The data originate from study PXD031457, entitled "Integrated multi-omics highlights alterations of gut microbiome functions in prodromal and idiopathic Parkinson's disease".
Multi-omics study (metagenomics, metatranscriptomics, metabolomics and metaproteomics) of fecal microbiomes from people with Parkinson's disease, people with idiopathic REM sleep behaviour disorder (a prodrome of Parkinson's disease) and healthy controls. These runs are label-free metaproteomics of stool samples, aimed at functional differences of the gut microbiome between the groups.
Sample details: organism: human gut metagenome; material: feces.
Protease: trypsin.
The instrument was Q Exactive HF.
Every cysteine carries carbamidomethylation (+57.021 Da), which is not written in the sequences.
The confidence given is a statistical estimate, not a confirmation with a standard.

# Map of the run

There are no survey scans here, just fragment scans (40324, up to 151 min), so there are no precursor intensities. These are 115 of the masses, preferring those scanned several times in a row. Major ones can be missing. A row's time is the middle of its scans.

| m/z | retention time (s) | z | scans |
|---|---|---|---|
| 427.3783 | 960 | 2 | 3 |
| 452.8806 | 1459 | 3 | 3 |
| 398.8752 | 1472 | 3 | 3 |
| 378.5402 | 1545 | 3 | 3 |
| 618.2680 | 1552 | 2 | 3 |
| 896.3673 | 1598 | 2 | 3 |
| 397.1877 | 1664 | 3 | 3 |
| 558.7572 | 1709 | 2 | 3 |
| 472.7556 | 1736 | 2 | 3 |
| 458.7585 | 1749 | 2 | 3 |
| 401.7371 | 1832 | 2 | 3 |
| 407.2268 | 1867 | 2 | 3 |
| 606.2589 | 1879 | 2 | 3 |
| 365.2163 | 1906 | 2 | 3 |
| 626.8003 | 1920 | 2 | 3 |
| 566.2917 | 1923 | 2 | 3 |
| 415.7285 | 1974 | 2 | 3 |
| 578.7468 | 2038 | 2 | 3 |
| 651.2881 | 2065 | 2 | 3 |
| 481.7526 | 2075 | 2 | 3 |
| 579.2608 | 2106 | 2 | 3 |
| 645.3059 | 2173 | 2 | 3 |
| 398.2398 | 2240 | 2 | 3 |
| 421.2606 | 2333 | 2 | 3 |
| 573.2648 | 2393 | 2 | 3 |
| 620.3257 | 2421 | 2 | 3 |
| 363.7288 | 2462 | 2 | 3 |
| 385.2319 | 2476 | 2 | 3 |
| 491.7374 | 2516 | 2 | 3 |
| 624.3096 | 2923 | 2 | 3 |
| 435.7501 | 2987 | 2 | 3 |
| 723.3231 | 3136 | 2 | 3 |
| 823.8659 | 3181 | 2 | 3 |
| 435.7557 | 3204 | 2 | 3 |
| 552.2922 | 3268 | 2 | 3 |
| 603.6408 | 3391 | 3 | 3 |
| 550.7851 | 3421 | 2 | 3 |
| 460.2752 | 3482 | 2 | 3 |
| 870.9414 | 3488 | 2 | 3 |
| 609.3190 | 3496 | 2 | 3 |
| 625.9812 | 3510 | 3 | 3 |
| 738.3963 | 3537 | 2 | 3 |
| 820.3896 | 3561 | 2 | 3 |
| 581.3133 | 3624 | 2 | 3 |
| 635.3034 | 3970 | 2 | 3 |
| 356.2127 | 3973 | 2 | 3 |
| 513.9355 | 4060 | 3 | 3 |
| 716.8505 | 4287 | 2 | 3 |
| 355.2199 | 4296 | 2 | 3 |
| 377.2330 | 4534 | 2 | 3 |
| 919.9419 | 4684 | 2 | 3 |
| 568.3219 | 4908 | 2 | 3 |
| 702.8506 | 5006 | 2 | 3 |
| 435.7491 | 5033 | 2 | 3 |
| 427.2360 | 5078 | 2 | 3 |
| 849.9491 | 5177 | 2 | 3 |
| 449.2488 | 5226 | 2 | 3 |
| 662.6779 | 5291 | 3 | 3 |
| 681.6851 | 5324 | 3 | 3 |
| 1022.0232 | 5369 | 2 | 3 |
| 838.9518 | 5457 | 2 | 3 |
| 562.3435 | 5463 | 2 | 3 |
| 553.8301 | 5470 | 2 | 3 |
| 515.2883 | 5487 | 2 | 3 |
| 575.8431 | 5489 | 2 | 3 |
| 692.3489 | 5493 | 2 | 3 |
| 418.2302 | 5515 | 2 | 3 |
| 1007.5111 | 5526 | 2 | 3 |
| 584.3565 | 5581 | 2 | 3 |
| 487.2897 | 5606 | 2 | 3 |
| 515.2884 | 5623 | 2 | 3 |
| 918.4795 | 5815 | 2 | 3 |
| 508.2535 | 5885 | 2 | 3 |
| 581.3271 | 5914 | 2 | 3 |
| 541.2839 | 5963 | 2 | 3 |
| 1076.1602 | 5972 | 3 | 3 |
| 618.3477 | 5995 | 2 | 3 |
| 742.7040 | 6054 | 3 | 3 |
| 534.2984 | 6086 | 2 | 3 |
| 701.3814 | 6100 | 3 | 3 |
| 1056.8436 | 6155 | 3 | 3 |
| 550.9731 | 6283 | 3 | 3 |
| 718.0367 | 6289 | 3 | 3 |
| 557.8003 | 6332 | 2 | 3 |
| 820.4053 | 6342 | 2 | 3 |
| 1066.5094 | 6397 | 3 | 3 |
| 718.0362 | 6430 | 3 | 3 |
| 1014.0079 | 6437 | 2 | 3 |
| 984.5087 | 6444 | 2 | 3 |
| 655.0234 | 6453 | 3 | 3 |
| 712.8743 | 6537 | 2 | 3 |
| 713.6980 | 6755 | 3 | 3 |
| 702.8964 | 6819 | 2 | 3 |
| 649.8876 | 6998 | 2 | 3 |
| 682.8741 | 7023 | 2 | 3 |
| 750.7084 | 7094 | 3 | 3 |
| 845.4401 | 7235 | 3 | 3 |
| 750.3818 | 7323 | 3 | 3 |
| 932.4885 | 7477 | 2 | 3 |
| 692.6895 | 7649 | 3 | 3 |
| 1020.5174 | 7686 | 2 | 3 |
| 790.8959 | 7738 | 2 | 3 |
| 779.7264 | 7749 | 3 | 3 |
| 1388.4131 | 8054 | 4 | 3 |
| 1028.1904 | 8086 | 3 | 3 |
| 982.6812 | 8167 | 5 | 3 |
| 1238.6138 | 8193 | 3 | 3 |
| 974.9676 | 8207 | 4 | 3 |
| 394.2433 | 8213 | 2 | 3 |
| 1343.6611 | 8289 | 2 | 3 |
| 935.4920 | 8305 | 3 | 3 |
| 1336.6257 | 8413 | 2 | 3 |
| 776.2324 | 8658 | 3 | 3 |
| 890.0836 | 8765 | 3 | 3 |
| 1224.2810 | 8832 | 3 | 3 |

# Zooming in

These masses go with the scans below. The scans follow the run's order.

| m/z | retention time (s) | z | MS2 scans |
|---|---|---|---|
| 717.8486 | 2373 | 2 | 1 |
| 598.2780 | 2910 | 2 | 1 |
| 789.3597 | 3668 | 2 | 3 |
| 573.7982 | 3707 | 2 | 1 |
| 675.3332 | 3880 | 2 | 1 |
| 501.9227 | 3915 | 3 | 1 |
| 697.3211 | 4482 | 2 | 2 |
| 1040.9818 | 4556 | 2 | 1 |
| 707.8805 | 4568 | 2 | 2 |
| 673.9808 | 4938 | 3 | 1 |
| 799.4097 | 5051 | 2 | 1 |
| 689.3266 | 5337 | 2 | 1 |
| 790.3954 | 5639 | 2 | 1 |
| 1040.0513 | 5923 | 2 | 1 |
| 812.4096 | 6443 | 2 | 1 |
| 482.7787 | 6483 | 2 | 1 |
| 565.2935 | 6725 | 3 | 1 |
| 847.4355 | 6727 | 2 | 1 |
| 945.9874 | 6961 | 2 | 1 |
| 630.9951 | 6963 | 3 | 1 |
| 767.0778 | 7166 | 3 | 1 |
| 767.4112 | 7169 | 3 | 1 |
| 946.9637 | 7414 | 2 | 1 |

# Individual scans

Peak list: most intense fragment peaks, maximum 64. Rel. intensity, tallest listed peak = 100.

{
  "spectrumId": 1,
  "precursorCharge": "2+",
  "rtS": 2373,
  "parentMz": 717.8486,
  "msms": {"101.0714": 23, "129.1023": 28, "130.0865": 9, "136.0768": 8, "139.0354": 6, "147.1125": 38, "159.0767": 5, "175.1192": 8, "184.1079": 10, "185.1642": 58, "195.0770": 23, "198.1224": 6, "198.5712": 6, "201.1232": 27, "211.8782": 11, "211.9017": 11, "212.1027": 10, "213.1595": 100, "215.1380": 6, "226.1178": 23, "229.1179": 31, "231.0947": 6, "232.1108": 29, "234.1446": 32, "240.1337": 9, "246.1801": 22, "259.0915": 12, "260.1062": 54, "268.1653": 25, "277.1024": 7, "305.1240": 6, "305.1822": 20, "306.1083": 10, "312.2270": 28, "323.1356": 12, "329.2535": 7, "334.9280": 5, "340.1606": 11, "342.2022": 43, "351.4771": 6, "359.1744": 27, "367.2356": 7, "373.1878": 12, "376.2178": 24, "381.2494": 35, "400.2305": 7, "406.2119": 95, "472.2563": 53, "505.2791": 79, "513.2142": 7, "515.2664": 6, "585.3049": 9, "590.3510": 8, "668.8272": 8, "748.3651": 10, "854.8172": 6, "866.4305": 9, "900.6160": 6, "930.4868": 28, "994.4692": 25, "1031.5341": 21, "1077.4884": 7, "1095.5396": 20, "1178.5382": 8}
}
Peak annotations: y1 at 147.11 | y2 at 234.14 | y3 at 305.18 | y4 at 376.22 | y6 at 590.35 | y8 at 866.43 | y11 at 1095.54 | b2 at 212.10 | b3 at 340.16 | y1-H2O at 129.10 | y1-NH3 at 130.09 | y10-CH4SO at 930.49 | y11-CH4SO at 1031.53 | b2-NH3 at 195.08 | b3-NH3 at 323.14 | a2 at 184.11 | imm Q at 101.07
Candidates, best first: {"NPQTGAEM[Oxidation]TIAASK": "99%"}

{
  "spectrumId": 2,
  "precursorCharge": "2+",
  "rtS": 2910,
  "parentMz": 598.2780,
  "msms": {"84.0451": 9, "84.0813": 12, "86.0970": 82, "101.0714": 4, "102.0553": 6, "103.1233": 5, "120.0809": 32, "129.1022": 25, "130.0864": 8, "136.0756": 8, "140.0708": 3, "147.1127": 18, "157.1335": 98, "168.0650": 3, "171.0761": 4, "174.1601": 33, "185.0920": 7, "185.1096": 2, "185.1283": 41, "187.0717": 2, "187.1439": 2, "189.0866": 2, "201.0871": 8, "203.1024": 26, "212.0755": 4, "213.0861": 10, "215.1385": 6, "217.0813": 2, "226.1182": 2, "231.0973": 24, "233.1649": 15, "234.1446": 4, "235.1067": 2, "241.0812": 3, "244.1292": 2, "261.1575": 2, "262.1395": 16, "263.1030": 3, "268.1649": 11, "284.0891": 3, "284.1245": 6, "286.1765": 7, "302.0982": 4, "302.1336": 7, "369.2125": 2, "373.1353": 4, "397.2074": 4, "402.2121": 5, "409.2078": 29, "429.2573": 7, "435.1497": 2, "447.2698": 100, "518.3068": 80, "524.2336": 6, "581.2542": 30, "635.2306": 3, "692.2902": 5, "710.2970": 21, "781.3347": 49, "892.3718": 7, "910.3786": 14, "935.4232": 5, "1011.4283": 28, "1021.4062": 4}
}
Peak annotations: y1 at 147.11 | y2 at 262.14 | y3 at 409.21 | y4 at 524.23 | y5 at 581.25 | y6 at 710.30 | y7 at 781.33 | y8 at 910.38 | y9 at 1011.43 | b2 at 185.13 | b3 at 286.18 | y1-H2O at 129.10 | y1-NH3 at 130.09 | y2-H2O at 244.13 | y6-H2O at 692.29 | y8-H2O at 892.37 | b3-H2O at 268.16 | b4-H2O at 397.21 | a2 at 157.13 | internal EG at 187.07 | internal LT-CO at 187.14 | internal EA at 201.09 | internal TE-CO at 203.10 | internal TE-H2O at 213.09 | internal LT at 215.14 | internal TE at 231.10 | internal DF-CO at 235.11 | internal DF at 263.10 | internal EGD-H2O at 284.09 | internal TEA-H2O at 284.12 | internal EGD at 302.10 | internal TEA at 302.13 | internal AEGD at 373.14 | internal GDFD at 435.15 | imm E-H2O at 84.05 | imm K-NH3 at 84.08 | imm L/I at 86.10 | imm E at 102.06 | imm F at 120.08
Candidates, best first: {"ALTEAEGDFDK": "99%"}

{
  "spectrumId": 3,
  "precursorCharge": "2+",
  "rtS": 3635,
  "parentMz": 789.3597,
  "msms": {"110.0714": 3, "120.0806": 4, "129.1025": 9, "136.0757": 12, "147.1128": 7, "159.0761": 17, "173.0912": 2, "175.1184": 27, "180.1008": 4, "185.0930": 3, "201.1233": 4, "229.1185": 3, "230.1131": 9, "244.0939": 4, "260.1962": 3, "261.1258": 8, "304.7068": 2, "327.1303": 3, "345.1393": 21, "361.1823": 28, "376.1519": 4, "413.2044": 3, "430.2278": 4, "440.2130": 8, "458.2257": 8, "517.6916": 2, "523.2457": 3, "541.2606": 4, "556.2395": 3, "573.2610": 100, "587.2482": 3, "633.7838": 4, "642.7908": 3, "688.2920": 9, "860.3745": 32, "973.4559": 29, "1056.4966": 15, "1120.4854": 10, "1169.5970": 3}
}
Peak annotations: y1 at 175.12 | y3 at 361.18 | y5 at 573.26 | y6 at 688.29 | y8 at 860.37 | y9 at 973.46 | y10 at 1120.49 | b2 at 159.08 | b3 at 230.11 | b4 at 345.14 | b5 at 458.23 | y5-NH3 at 556.24 | y10-CH4SO at 1056.50 | b4-H2O at 327.13 | b5-H2O at 440.21 | b6-CH4SO at 541.26 | b6-H2O at 587.25 | a5 at 430.23 | internal AT at 173.09 | internal DL-CO at 201.12 | internal DL at 229.12 | internal GAD at 244.09 | internal LM[Oxidation] at 261.13 | internal DLM[Oxidation] at 376.15
Candidates, best first: {"TGADLM[Oxidation]LATDPDADR": "99%"}

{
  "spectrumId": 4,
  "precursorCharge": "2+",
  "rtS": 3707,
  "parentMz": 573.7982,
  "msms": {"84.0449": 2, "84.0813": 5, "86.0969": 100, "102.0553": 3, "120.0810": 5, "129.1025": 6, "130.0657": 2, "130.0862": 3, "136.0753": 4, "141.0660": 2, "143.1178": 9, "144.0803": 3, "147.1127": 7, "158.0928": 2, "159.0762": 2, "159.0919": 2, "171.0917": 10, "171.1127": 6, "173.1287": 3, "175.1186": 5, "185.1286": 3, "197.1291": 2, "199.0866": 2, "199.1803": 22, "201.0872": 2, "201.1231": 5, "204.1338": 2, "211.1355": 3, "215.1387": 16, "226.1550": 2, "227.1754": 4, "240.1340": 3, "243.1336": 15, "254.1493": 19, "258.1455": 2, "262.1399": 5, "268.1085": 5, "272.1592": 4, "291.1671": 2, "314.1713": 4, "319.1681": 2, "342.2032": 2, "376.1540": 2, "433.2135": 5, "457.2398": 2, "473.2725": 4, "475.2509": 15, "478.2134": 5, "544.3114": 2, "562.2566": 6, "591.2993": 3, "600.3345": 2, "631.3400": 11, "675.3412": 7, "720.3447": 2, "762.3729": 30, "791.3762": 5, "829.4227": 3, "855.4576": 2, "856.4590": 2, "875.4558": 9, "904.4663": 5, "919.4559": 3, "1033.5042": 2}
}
Peak annotations: y1 at 147.11 | y2 at 262.14 | y4 at 478.21 | y5 at 591.30 | y6 at 720.34 | y7 at 791.38 | y8 at 904.47 | y9 at 1033.50 | b2 at 243.13 | y1-H2O at 129.10 | y1-NH3 at 130.09 | a2 at 215.14 | internal EIA at 314.17 | imm E-H2O at 84.04 | imm K-NH3 at 84.08 | imm L/I at 86.10 | imm E at 102.06
Candidates, best first: {"IEIAEISEDK": "99%"}

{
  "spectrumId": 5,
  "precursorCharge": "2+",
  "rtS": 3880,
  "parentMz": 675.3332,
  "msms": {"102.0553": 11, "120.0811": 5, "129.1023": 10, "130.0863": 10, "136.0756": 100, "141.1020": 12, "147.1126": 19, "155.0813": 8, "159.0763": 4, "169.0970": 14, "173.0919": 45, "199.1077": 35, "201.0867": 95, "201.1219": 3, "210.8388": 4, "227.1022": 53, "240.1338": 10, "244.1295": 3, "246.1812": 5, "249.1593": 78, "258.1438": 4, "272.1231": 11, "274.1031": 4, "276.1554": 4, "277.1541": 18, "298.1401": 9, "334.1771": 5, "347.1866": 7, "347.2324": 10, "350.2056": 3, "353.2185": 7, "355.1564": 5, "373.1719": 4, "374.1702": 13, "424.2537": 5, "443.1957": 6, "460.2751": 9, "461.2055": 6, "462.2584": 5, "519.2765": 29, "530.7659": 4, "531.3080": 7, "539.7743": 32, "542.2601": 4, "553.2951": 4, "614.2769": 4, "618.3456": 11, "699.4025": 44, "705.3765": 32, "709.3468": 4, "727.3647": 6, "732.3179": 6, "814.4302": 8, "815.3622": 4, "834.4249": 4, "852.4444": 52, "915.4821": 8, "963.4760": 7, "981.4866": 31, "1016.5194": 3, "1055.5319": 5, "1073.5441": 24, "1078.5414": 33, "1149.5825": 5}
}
Peak annotations: y1 at 147.11 | y2 at 246.18 | y3 at 347.23 | y4 at 462.26 | y5 at 519.28 | y6 at 618.35 | y7 at 705.38 | y8 at 852.44 | y9 at 981.49 | y10 at 1078.54 | y10++ at 539.77 | y11 at 1149.58 | b2 at 201.09 | b3 at 272.12 | b7 at 732.32 | y1-H2O at 129.10 | y1-NH3 at 130.09 | y9-H2O at 963.48 | y10-H2O++ at 530.77 | a2 at 173.09 | a3 at 244.13 | internal AP-CO at 141.10 | internal AP at 169.10 | internal PE-CO at 199.11 | internal TV at 201.12 | internal PE at 227.10 | internal GDT at 274.10 | internal EAP at 298.14 | internal FSV at 334.18 | internal VGDT at 373.17 | internal PEF at 374.17 | internal PEFS at 461.21 | imm E at 102.06 | imm F at 120.08
Candidates, best first: {"AEAPEFSVGDTVK": "99%"}

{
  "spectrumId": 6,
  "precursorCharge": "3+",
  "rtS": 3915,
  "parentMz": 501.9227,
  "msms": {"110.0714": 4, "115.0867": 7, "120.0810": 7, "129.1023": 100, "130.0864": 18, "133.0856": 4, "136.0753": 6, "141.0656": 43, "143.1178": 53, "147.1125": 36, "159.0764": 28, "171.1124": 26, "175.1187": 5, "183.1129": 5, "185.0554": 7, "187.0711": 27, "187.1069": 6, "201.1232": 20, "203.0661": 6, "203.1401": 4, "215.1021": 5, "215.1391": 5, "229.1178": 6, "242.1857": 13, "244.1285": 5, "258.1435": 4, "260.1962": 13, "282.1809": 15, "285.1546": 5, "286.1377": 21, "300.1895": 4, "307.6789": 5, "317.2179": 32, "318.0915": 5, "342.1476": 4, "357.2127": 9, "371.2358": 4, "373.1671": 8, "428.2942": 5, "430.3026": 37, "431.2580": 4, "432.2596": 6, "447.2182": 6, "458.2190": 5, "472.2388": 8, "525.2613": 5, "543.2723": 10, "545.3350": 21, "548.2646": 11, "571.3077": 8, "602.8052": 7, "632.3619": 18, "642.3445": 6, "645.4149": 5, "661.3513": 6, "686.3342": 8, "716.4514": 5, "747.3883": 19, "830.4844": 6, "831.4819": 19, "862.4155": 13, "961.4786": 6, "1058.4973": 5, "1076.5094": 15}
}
Peak annotations: y1 at 147.11 | y2 at 260.20 | y3 at 317.22 | y4 at 430.30 | y6 at 632.36 | y7 at 747.39 | y8 at 862.42 | y9 at 961.48 | y10 at 1076.51 | y11++ at 602.81 | b2 at 187.07 | b5 at 543.27 | b6 at 642.34 | y1-H2O at 129.10 | y1-NH3 at 130.09 | y2-H2O at 242.19 | y3-NH3 at 300.19 | y6-H2O++ at 307.68 | y9-H2O++ at 472.24 | y10-H2O at 1058.50 | b5-H2O at 525.26 | a2 at 159.08 | internal DLG at 286.14 | internal DDS at 318.09 | internal DLK at 357.21 | internal SDLG at 373.17 | internal KDVD at 458.22
Candidates, best first: {"ADLKDVDDSDLGLK": "99%"}

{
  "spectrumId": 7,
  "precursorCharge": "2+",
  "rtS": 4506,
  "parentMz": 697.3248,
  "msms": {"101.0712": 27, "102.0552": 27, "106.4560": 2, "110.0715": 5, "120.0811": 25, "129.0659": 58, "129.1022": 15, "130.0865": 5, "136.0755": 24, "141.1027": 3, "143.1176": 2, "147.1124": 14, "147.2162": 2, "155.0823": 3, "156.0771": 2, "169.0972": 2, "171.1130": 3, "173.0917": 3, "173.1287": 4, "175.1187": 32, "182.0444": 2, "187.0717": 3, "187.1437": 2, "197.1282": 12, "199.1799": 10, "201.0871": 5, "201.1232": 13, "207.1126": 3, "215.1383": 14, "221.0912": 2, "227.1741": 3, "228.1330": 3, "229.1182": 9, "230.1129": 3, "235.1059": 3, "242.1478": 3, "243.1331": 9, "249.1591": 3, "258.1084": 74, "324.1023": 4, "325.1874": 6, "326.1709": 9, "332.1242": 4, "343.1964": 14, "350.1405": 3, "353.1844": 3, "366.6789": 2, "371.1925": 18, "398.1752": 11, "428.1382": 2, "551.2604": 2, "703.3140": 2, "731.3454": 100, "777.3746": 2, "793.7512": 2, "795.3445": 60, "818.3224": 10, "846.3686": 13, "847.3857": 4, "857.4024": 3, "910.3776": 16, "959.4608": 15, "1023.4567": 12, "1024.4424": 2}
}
Peak annotations: y1 at 175.12 | y4 at 551.26 | y6 at 795.34 | y6++ at 398.18 | y7 at 910.38 | y8 at 1023.46 | b2 at 129.07 | b3 at 258.11 | b4 at 371.19 | y6-CH4SO at 731.35 | y7-CH4SO at 846.37 | y8-CH4SO at 959.46 | b4-H2O at 353.18 | a2 at 101.07 | a3 at 230.11 | a4 at 343.20 | internal AE-CO at 173.09 | internal II-CO at 199.18 | internal AE at 201.09 | internal ID-CO at 201.12 | internal EI-CO at 215.14 | internal II at 227.17 | internal ID at 229.12 | internal EI at 243.13 | internal IDP at 326.17 | imm E at 102.06 | imm F at 120.08 | y7-CH4SO M+1 at 847.39
Candidates, best first: {"GAEIIDPM[Oxidation]NFDR": "99%"}

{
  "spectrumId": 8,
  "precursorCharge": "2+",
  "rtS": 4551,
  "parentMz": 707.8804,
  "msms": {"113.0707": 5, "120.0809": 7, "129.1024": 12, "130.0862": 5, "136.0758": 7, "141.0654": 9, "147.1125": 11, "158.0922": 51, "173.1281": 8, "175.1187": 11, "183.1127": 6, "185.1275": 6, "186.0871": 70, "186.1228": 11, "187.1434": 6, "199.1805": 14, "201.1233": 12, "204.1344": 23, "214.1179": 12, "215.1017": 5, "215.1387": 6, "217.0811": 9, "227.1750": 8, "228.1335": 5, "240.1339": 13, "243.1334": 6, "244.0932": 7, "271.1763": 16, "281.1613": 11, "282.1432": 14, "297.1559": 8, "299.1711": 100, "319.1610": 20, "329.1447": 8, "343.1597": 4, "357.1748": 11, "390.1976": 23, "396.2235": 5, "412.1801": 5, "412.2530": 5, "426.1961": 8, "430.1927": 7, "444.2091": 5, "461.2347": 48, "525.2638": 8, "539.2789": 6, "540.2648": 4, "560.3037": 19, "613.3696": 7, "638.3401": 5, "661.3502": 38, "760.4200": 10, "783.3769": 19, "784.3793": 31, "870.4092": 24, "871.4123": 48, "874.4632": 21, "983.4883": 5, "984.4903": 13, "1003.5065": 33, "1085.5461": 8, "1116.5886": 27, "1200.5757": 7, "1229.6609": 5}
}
Peak annotations: y1 at 147.11 | y2 at 204.13 | y3 at 319.16 | y4 at 390.20 | y5 at 461.23 | y6 at 560.30 | y7 at 661.35 | y8 at 760.42 | y9 at 874.46 | y10 at 1003.51 | y11 at 1116.59 | b2 at 186.09 | b3 at 299.17 | b4 at 412.25 | y1-H2O at 129.10 | y1-NH3 at 130.09 | y2-H2O at 186.12 | y5-NH3 at 444.21 | b3-H2O at 281.16 | b3-NH3 at 282.14 | a2 at 158.09 | a3 at 271.18 | internal VT-CO at 173.13 | internal VT-H2O at 183.11 | internal AL at 185.13 | internal LL-CO at 199.18 | internal VT at 201.12 | internal NV at 214.12 | internal LE-CO at 215.14 | internal LL at 227.18 | internal LE at 243.13 | internal EN at 244.09 | internal ENV at 343.16 | internal LEN at 357.17
Candidates, best first: {"NALLENVTVAADGK": "99%"}

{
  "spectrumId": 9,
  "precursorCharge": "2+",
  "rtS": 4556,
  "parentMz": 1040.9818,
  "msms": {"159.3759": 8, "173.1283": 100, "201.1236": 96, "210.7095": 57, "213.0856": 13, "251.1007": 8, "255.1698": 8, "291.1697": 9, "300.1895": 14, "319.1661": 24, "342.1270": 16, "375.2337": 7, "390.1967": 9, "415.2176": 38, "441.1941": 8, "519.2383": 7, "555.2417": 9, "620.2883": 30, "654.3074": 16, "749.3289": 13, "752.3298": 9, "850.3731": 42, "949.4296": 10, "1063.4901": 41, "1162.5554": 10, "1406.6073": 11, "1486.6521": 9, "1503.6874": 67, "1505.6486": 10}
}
Peak annotations: y3 at 390.20 | y4 at 519.24 | y5 at 620.29 | y6 at 749.33 | y7 at 850.37 | y8 at 949.43 | y9 at 1063.49 | y10 at 1162.56 | y12 at 1406.61 | y13 at 1503.69 | y13++ at 752.33 | b2 at 201.12 | b3 at 300.19 | b4 at 415.22 | y13-NH3 at 1486.65 | a2 at 173.13 | internal PD at 213.09 | internal PDE at 342.13 | internal PDEV at 441.19 | internal PDEVN at 555.24 | internal PDEVNV at 654.31
Candidates, best first: {"SLVDYPDEVNVTETENEK": "99%"}

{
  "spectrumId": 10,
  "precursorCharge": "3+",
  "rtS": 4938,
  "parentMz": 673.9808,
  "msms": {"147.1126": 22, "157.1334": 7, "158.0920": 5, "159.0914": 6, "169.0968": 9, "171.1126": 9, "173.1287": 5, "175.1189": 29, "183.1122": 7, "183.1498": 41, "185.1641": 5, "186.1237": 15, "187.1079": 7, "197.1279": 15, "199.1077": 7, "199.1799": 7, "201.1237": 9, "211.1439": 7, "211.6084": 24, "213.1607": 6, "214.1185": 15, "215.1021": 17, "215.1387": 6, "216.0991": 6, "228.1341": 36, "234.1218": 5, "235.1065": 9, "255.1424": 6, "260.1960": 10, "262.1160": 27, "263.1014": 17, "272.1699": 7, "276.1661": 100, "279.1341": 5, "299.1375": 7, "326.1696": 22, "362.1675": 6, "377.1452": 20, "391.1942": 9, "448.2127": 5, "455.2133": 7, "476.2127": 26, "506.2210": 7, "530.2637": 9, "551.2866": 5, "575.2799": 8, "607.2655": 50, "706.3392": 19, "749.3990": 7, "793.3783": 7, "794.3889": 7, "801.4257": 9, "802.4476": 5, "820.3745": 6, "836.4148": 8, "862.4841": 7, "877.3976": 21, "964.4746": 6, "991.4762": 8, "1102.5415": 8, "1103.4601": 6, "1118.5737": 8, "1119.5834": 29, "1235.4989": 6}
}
Peak annotations: y1 at 175.12 | y2 at 276.17 | y3 at 391.19 | y4 at 506.22 | y5 at 607.27 | y6 at 706.34 | y7 at 820.37 | y8 at 877.40 | y11 at 1235.50 | b2 at 215.10 | b3 at 362.17 | b4 at 476.21 | b5 at 575.28 | y1-NH3 at 158.09 | y10-NH3 at 1103.46 | a2 at 187.11 | a4 at 448.21 | internal PLD at 326.17 | internal DFN at 377.15 | internal PLDE at 455.21
Candidates, best first: {"VDFNVPLDENGNVTDDTR": "99%"}

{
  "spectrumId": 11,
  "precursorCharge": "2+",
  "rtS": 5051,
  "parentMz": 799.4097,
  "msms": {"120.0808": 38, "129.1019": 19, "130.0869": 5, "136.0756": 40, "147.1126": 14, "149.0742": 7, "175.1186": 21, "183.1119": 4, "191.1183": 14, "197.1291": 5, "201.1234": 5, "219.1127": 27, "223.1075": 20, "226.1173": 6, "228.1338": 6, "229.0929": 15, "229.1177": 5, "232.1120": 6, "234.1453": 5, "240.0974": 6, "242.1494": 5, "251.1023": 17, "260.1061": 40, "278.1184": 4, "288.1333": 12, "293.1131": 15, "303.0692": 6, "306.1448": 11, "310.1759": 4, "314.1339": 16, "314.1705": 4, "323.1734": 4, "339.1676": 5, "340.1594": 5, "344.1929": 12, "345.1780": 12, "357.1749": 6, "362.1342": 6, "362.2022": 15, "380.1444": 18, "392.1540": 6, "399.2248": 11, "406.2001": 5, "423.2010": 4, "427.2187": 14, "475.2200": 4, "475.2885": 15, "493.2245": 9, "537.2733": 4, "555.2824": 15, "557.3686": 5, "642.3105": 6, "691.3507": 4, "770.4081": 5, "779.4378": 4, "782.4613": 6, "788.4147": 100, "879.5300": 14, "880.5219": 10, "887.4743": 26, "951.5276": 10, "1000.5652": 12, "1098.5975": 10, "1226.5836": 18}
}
Peak annotations: y1 at 147.11 | y2 at 234.15 | y3 at 362.20 | y4 at 475.29 | y7 at 788.41 | y8 at 887.47 | y9 at 1000.57 | b2 at 219.11 | b3 at 306.14 | y1-H2O at 129.10 | y1-NH3 at 130.09 | y3-H2O at 344.19 | y3-NH3 at 345.18 | y7-H2O at 770.41 | b3-H2O at 288.13 | a2 at 191.12 | internal VP at 197.13 | internal DI-CO at 201.12 | internal SY-CO at 223.11 | internal DI at 229.12 | internal IQ at 242.15 | internal SY at 251.10 | internal YE at 293.11 | internal PTD at 314.13 | internal DIQ at 357.17 | internal SYE-H2O at 362.13 | internal SYE at 380.14 | internal YEL at 406.20 | internal PTDI at 427.22 | internal SYEL at 493.22 | internal PTDIQ at 555.28 | internal PTDIQS at 642.31 | imm F at 120.08 | imm Y at 136.08
Candidates, best first: {"FASYELVPTDIQSK": "99%"}

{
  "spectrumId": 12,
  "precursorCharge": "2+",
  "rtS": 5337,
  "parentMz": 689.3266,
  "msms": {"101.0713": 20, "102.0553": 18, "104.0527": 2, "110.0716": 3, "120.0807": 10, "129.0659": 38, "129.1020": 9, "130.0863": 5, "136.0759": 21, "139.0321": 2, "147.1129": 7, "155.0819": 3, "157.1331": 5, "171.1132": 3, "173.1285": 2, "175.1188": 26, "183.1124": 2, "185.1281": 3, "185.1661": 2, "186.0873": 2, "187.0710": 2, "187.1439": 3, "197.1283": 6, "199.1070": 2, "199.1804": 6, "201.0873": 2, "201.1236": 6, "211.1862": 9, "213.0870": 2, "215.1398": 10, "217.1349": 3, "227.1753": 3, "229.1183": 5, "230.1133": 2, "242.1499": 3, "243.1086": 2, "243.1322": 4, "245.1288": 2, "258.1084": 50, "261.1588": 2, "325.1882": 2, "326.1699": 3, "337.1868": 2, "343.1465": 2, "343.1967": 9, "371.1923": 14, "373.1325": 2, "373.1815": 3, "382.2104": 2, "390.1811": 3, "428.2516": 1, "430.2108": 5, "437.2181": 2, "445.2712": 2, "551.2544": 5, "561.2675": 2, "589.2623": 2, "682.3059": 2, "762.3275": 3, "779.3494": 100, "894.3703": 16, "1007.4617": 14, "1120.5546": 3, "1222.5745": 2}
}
Compared with scan 7, this peptide measures about 16.00 Da lighter. The peaks in common include that scan's b2, b3, b4, y1 and y4. Moved by the same mass, divided by the ion's charge: scan 7's y6 to 779.35, y6++ to 390.18, y7 to 894.37, y8 to 1007.46.
Peak annotations: y1 at 175.12 | y3 at 437.22 | y4 at 551.25 | y5 at 682.31 | y6 at 779.35 | y6++ at 390.18 | y7 at 894.37 | y8 at 1007.46 | y9 at 1120.55 | b2 at 129.07 | b3 at 258.11 | b4 at 371.19 | y6-NH3 at 762.33 | a2 at 101.07 | a3 at 230.11 | a4 at 343.20 | internal II-CO at 199.18 | internal AE at 201.09 | internal ID-CO at 201.12 | internal DP at 213.09 | internal EI-CO at 215.14 | internal II at 227.18 | internal ID at 229.12 | internal EI at 243.13 | internal IDP at 326.17 | internal PMN at 343.15 | imm E at 102.06 | imm M at 104.05 | imm F at 120.08
Candidates, best first: {"GAEIIDPMNFDR": "99%"}

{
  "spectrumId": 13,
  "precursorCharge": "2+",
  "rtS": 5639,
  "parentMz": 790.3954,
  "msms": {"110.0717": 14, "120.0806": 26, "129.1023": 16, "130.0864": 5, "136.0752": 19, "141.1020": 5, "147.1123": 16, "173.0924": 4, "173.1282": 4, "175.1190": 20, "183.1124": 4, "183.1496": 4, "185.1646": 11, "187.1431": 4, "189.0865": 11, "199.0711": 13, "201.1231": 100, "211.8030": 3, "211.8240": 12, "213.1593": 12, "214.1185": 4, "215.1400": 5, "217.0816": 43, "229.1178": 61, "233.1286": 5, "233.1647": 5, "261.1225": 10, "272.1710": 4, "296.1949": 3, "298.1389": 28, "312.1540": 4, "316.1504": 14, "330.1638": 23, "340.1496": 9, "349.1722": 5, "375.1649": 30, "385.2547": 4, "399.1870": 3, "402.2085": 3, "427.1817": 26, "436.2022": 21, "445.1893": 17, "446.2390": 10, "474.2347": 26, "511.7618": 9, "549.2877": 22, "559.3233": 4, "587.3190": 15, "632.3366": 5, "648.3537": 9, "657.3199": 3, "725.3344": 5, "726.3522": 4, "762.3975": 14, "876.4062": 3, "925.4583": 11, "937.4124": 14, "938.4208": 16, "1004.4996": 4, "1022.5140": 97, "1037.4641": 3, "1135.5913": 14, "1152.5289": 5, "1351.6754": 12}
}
Peak annotations: y1 at 147.11 | y3 at 349.17 | y4 at 436.20 | y5 at 549.29 | y6 at 648.35 | y7 at 762.40 | y8 at 925.46 | y9 at 1022.51 | y9++ at 511.76 | y10 at 1135.59 | y12 at 1351.68 | b2 at 229.12 | b3 at 316.15 | b4 at 445.19 | y1-H2O at 129.10 | y1-NH3 at 130.09 | y9-H2O at 1004.50 | b3-H2O at 298.14 | b4-H2O at 427.18 | a2 at 201.12 | internal VL-CO at 185.16 | internal SE-CO at 189.09 | internal SE-H2O at 199.07 | internal VL at 213.16 | internal NV at 214.12 | internal SE at 217.08 | internal PY-CO at 233.13 | internal PY at 261.12 | internal ISE-H2O at 312.15 | internal ISE at 330.16 | internal PYN at 375.16 | internal PYNV at 474.23 | internal PYNVL at 587.32 | imm Y at 136.08
Candidates, best first: {"DISELPYNVLSSDK": "99%"}

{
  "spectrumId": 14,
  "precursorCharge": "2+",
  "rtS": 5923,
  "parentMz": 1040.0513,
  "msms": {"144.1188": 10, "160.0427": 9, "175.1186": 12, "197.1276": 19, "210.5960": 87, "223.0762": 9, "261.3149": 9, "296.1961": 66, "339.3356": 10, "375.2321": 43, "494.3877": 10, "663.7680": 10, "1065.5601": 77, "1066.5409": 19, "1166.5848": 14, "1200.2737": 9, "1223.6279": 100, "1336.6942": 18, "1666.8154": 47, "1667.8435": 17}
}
Peak annotations: y1 at 175.12 | y3 at 375.23 | y9 at 1065.56 | y10 at 1166.58 | y11 at 1223.63 | y12 at 1336.69 | y15 at 1666.82 | b2-H2O at 197.13 | b3-H2O at 296.20 | y15 M+1 at 1667.84
Candidates, best first: {"LTVVSDQIGTPTYTLDLSR": "90%"}

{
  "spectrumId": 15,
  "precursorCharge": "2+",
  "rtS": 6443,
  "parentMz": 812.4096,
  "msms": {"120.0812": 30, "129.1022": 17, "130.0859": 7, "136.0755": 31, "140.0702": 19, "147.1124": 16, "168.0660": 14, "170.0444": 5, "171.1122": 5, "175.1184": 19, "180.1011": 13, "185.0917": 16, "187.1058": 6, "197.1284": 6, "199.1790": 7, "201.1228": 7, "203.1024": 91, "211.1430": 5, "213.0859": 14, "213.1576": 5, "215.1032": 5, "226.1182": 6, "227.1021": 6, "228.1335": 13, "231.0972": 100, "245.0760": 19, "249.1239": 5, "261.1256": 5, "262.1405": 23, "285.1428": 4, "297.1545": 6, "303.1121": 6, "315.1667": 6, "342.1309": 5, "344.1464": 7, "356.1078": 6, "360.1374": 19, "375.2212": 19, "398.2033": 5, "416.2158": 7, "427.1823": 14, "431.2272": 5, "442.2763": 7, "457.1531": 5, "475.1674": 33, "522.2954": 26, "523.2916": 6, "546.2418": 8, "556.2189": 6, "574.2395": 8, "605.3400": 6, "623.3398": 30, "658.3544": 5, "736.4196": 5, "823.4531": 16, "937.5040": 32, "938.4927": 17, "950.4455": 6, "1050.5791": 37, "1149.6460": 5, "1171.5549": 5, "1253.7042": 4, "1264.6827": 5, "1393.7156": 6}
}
Peak annotations: y1 at 147.11 | y2 at 262.14 | y3 at 375.22 | y4 at 522.30 | y5 at 623.34 | y6 at 736.42 | y7 at 823.45 | y8 at 937.50 | y9 at 1050.58 | y10 at 1149.65 | y11 at 1264.68 | y12 at 1393.72 | b2 at 231.10 | b3 at 360.14 | b4 at 475.17 | b5 at 574.24 | y1-H2O at 129.10 | y1-NH3 at 130.09 | y5-H2O at 605.34 | b2-H2O at 213.09 | b3-H2O at 342.13 | b4-H2O at 457.15 | b5-H2O at 556.22 | a2 at 203.10 | a5 at 546.24 | internal DV-CO at 187.11 | internal SL at 201.12 | internal VI at 213.16 | internal DV at 215.10 | internal IN at 228.13 | internal ED at 245.08 | internal TF at 249.12 | internal INS-H2O at 297.15 | internal INS at 315.17 | internal EDV at 344.15 | internal NSLT at 416.22 | imm F at 120.08 | y4 M+1 at 523.29 | y8 M+1 at 938.49
Candidates, best first: {"TEEDVINSLTFLDK": "99%"}

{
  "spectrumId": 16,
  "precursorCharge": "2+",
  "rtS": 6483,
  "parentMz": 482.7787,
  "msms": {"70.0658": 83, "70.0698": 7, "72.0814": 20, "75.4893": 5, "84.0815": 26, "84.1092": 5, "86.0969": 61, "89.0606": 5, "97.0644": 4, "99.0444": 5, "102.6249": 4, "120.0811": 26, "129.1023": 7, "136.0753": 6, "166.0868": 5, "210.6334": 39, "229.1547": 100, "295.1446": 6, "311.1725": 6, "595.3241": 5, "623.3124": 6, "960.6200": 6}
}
Peak annotations: y2 at 229.15 | b5 at 623.31 | b3-H2O at 311.17 | a5 at 595.32 | internal FF at 295.14 | imm P at 70.07 | imm K-NH3 at 84.08 | imm L/I at 86.10 | imm F at 120.08
Candidates, best first: {"KAEFFIPL": "80%", "another sequence or form": "20%"}

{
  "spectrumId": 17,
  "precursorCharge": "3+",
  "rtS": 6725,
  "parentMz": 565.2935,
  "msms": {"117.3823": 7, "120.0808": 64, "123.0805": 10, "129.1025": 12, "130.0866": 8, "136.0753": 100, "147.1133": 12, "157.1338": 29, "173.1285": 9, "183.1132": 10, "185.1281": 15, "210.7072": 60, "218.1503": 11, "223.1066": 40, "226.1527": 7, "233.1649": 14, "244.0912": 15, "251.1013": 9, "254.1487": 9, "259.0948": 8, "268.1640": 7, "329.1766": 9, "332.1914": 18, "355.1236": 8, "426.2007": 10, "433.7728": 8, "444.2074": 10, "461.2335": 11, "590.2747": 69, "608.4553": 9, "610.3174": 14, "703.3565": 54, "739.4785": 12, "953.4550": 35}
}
Peak annotations: y1 at 147.11 | y2 at 218.15 | y3 at 332.19 | y4 at 461.23 | y5 at 590.27 | y6 at 703.36 | y8 at 953.46 | b2 at 185.13 | y1-H2O at 129.10 | y1-NH3 at 130.09 | y4-NH3 at 444.21 | b3-H2O at 268.16 | b7-H2O at 610.32 | a2 at 157.13 | internal SY-CO at 223.11 | internal EN at 244.09 | internal SY at 251.10 | internal EE at 259.09 | internal ATVG at 329.18 | imm Y at 136.08
Candidates, best first: {"IATVGDAISYIEENAK": "99%"}

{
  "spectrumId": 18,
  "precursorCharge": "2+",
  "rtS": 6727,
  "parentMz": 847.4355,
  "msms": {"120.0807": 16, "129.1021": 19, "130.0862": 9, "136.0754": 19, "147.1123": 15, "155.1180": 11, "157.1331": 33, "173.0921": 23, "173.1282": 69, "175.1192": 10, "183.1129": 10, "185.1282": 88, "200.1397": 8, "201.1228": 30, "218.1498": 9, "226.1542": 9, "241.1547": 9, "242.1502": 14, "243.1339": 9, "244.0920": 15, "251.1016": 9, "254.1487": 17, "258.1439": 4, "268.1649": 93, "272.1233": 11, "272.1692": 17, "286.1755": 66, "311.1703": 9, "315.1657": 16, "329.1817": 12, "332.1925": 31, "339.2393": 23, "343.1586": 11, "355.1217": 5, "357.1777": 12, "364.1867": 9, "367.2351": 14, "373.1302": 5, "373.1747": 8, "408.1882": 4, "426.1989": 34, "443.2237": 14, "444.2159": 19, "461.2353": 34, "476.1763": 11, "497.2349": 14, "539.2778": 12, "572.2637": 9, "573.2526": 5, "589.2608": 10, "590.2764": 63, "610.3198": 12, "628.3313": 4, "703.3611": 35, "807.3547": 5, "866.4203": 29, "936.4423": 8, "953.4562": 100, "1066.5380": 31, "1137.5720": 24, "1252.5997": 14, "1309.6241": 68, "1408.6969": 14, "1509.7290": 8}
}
Same neutral mass as scan 17, in a different charge state and at about the same time. The peaks in common include scan 17's b2, y1, y2, y3, y4, y5, y6 and y8.
Peak annotations: y1 at 147.11 | y2 at 218.15 | y3 at 332.19 | y4 at 461.24 | y5 at 590.28 | y6 at 703.36 | y7 at 866.42 | y8 at 953.46 | y9 at 1066.54 | y10 at 1137.57 | y11 at 1252.60 | y12 at 1309.62 | y13 at 1408.70 | y14 at 1509.73 | b2 at 185.13 | b3 at 286.18 | b7 at 628.33 | y1-H2O at 129.10 | y1-NH3 at 130.09 | y2-H2O at 200.14 | y2-NH3 at 201.12 | y3-NH3 at 315.17 | y4-H2O at 443.22 | y5-H2O at 572.26 | y5-NH3 at 573.25 | b3-H2O at 268.16 | b4-H2O at 367.24 | b6-H2O at 539.28 | b7-H2O at 610.32 | a2 at 157.13 | internal AT at 173.09 | internal IE at 243.13 | internal EN at 244.09 | internal SY at 251.10 | internal TVG at 258.14 | internal VGD at 272.12 | internal ATVG at 329.18 | internal VGDA at 343.16 | internal EEN-H2O at 355.12 | internal GDAI at 357.18 | internal ISY at 364.19 | internal EEN at 373.13 | internal TVGD at 373.17 | imm Y at 136.08
Candidates, best first: {"IATVGDAISYIEENAK": "99%"}

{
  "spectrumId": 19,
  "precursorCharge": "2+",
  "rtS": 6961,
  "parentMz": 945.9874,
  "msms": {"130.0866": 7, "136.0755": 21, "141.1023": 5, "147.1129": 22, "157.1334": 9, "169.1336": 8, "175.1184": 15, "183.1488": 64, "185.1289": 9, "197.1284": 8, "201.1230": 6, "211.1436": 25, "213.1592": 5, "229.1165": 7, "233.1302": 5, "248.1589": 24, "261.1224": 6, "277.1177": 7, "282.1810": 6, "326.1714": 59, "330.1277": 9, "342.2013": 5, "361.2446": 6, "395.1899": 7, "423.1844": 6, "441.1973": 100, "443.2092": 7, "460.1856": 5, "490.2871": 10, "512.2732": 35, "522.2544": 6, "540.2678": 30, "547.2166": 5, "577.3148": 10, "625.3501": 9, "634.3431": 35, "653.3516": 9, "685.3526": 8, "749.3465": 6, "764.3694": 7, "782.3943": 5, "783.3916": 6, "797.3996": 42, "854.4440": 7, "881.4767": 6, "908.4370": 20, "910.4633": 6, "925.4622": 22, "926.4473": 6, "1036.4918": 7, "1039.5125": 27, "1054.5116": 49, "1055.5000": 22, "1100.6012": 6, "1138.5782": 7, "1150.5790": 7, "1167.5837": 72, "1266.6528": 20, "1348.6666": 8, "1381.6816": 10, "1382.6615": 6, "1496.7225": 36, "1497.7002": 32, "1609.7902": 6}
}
Peak annotations: y1 at 147.11 | y2 at 248.16 | y3 at 361.24 | y4 at 490.29 | y5 at 577.31 | y6 at 634.34 | y7 at 797.40 | y8 at 925.46 | y9 at 1054.51 | y10 at 1167.58 | y11 at 1266.65 | y12 at 1381.68 | y13 at 1496.72 | y14 at 1609.79 | b2 at 185.13 | b3 at 282.18 | y1-NH3 at 130.09 | y8-NH3 at 908.44 | y9-H2O at 1036.49 | y10-NH3 at 1150.58 | a2 at 157.13 | internal PL-CO at 183.15 | internal LD-CO at 201.12 | internal PL at 211.14 | internal VL at 213.16 | internal LD at 229.12 | internal PLD at 326.17 | internal DDV at 330.13 | internal VLE at 342.20 | internal PLDD at 441.20 | internal LDDV at 443.21 | internal PLDDV at 540.27 | internal PLDDVL at 653.35 | imm Y at 136.08 | y9 M+1 at 1055.50
Candidates, best first: {"LAPLDDVLEQYGSELTK": "99%"}

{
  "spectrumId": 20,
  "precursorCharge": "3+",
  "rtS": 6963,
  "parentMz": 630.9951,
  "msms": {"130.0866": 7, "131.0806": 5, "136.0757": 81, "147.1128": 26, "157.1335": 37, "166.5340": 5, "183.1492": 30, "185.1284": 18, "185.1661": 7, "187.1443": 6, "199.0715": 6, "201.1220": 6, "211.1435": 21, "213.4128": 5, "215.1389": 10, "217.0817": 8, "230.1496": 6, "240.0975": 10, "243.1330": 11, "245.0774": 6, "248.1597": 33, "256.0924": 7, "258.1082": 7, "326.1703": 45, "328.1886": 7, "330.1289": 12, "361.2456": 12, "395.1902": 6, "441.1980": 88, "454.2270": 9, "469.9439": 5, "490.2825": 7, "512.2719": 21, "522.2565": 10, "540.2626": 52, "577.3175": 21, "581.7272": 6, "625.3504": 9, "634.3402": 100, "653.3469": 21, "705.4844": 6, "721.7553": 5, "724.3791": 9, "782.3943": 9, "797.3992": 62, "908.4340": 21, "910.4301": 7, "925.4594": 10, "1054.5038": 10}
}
The same neutral mass as scan 19, in a different charge state and at about the same time. Shared peaks include scan 19's y2, y3, y4, y5, y6, y7, y8 and y9.
Peak annotations: y1 at 147.11 | y2 at 248.16 | y3 at 361.25 | y4 at 490.28 | y5 at 577.32 | y6 at 634.34 | y7 at 797.40 | y8 at 925.46 | y9 at 1054.50 | b2 at 185.13 | b7 at 724.38 | y1-NH3 at 130.09 | y2-H2O at 230.15 | y8-NH3 at 908.43 | y8-H2O++ at 454.23 | a2 at 157.13 | internal PL-CO at 183.15 | internal LT-CO at 187.14 | internal SE-H2O at 199.07 | internal PL at 211.14 | internal LT at 215.14 | internal SE at 217.08 | internal EQ-H2O at 240.10 | internal LE at 243.13 | internal EQ at 258.11 | internal PLD at 326.17 | internal DVL at 328.19 | internal DDV at 330.13 | internal PLDD at 441.20 | internal PLDDV at 540.26 | internal PLDDVL at 653.35 | imm Y at 136.08
Candidates, best first: {"LAPLDDVLEQYGSELTK": "99%"}

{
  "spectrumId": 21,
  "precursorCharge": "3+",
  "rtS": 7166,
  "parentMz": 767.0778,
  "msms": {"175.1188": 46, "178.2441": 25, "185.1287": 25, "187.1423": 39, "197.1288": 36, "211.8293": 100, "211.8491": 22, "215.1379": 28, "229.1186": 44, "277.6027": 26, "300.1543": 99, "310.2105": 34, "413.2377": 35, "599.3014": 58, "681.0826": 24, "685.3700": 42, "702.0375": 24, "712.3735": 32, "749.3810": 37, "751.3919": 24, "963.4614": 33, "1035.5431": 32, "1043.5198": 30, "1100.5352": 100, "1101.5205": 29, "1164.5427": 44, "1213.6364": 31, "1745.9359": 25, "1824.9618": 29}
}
Peak annotations: y1 at 175.12 | y5 at 749.38 | y7 at 963.46 | y10 at 1164.54 | b2 at 185.13 | b3 at 300.15 | b4 at 413.24 | b6 at 599.30 | b7 at 712.37 | y5-CH4SO at 685.37 | y9-CH4SO at 1043.52 | y10-CH4SO at 1100.54 | y11-CH4SO at 1213.64 | internal IPV at 310.21 | y10-CH4SO M+1 at 1101.52
Candidates, best first: {"LADIGEIPVIIGGSDVWQIM[Oxidation]R via the M+1 peak": "90%"}

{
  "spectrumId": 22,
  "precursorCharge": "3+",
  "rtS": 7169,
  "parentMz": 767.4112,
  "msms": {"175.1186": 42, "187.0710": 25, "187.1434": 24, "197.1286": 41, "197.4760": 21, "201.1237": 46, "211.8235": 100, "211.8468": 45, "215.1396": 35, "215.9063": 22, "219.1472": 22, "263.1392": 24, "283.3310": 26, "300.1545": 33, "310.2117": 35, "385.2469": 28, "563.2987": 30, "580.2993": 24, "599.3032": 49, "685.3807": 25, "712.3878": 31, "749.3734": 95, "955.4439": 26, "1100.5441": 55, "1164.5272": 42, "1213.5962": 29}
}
Peak annotations: y1 at 175.12 | y4 at 563.30 | y5 at 749.37 | b3 at 300.15 | b6 at 599.30 | b7 at 712.39 | y5-CH4SO at 685.38 | y10-CH4SO at 1100.54 | internal IPV at 310.21
Candidates, best first: {"LADIGEIPVIIGGSDVWQIM[Oxidation]R via the M+2 peak": "90%"}

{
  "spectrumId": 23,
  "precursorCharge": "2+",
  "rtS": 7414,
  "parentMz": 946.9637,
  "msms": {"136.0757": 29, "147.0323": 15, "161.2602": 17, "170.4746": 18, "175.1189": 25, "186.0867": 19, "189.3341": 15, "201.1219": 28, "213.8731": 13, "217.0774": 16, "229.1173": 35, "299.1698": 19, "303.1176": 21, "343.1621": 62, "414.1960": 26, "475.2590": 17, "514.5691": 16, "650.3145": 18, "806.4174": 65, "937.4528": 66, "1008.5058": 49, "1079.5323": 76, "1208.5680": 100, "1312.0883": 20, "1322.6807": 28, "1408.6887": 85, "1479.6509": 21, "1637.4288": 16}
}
Peak annotations: y1 at 175.12 | y5 at 475.26 | y8 at 806.42 | y9 at 937.45 | y10 at 1008.51 | y11 at 1079.53 | y12 at 1208.57 | y14 at 1408.69 | b2 at 229.12 | b3 at 343.16 | b4 at 414.20 | a2 at 201.12 | internal NA at 186.09 | internal LNA at 299.17
Candidates, best first: {"DLNAASLEAAMSMIAGTAR": "99%"}

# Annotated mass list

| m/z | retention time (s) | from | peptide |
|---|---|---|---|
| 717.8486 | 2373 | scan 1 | NPQTGAEM[Oxidation]TIAASK |
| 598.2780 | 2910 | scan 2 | ALTEAEGDFDK |
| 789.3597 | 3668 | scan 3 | TGADLM[Oxidation]LATDPDADR |
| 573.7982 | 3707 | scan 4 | IEIAEISEDK |
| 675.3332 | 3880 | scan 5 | AEAPEFSVGDTVK |
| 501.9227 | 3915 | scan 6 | ADLKDVDDSDLGLK |
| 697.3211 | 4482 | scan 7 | GAEIIDPM[Oxidation]NFDR |
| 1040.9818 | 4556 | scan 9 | SLVDYPDEVNVTETENEK |
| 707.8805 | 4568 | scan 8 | NALLENVTVAADGK |
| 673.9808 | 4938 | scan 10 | VDFNVPLDENGNVTDDTR |
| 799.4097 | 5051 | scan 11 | FASYELVPTDIQSK |
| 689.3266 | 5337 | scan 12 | GAEIIDPMNFDR |
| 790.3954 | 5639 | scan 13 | DISELPYNVLSSDK |
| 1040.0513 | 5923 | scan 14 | LTVVSDQIGTPTYTLDLSR |
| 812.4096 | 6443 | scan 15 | TEEDVINSLTFLDK |
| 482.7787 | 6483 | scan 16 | KAEFFIPL (uncertain) |
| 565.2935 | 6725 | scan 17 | IATVGDAISYIEENAK |
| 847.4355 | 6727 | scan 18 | IATVGDAISYIEENAK |
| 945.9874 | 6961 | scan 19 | LAPLDDVLEQYGSELTK |
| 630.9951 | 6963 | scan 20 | LAPLDDVLEQYGSELTK |
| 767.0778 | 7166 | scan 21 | LADIGEIPVIIGGSDVWQIM[Oxidation]R via the M+1 peak |
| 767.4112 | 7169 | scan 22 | LADIGEIPVIIGGSDVWQIM[Oxidation]R via the M+2 peak |
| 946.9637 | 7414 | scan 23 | DLNAASLEAAMSMIAGTAR |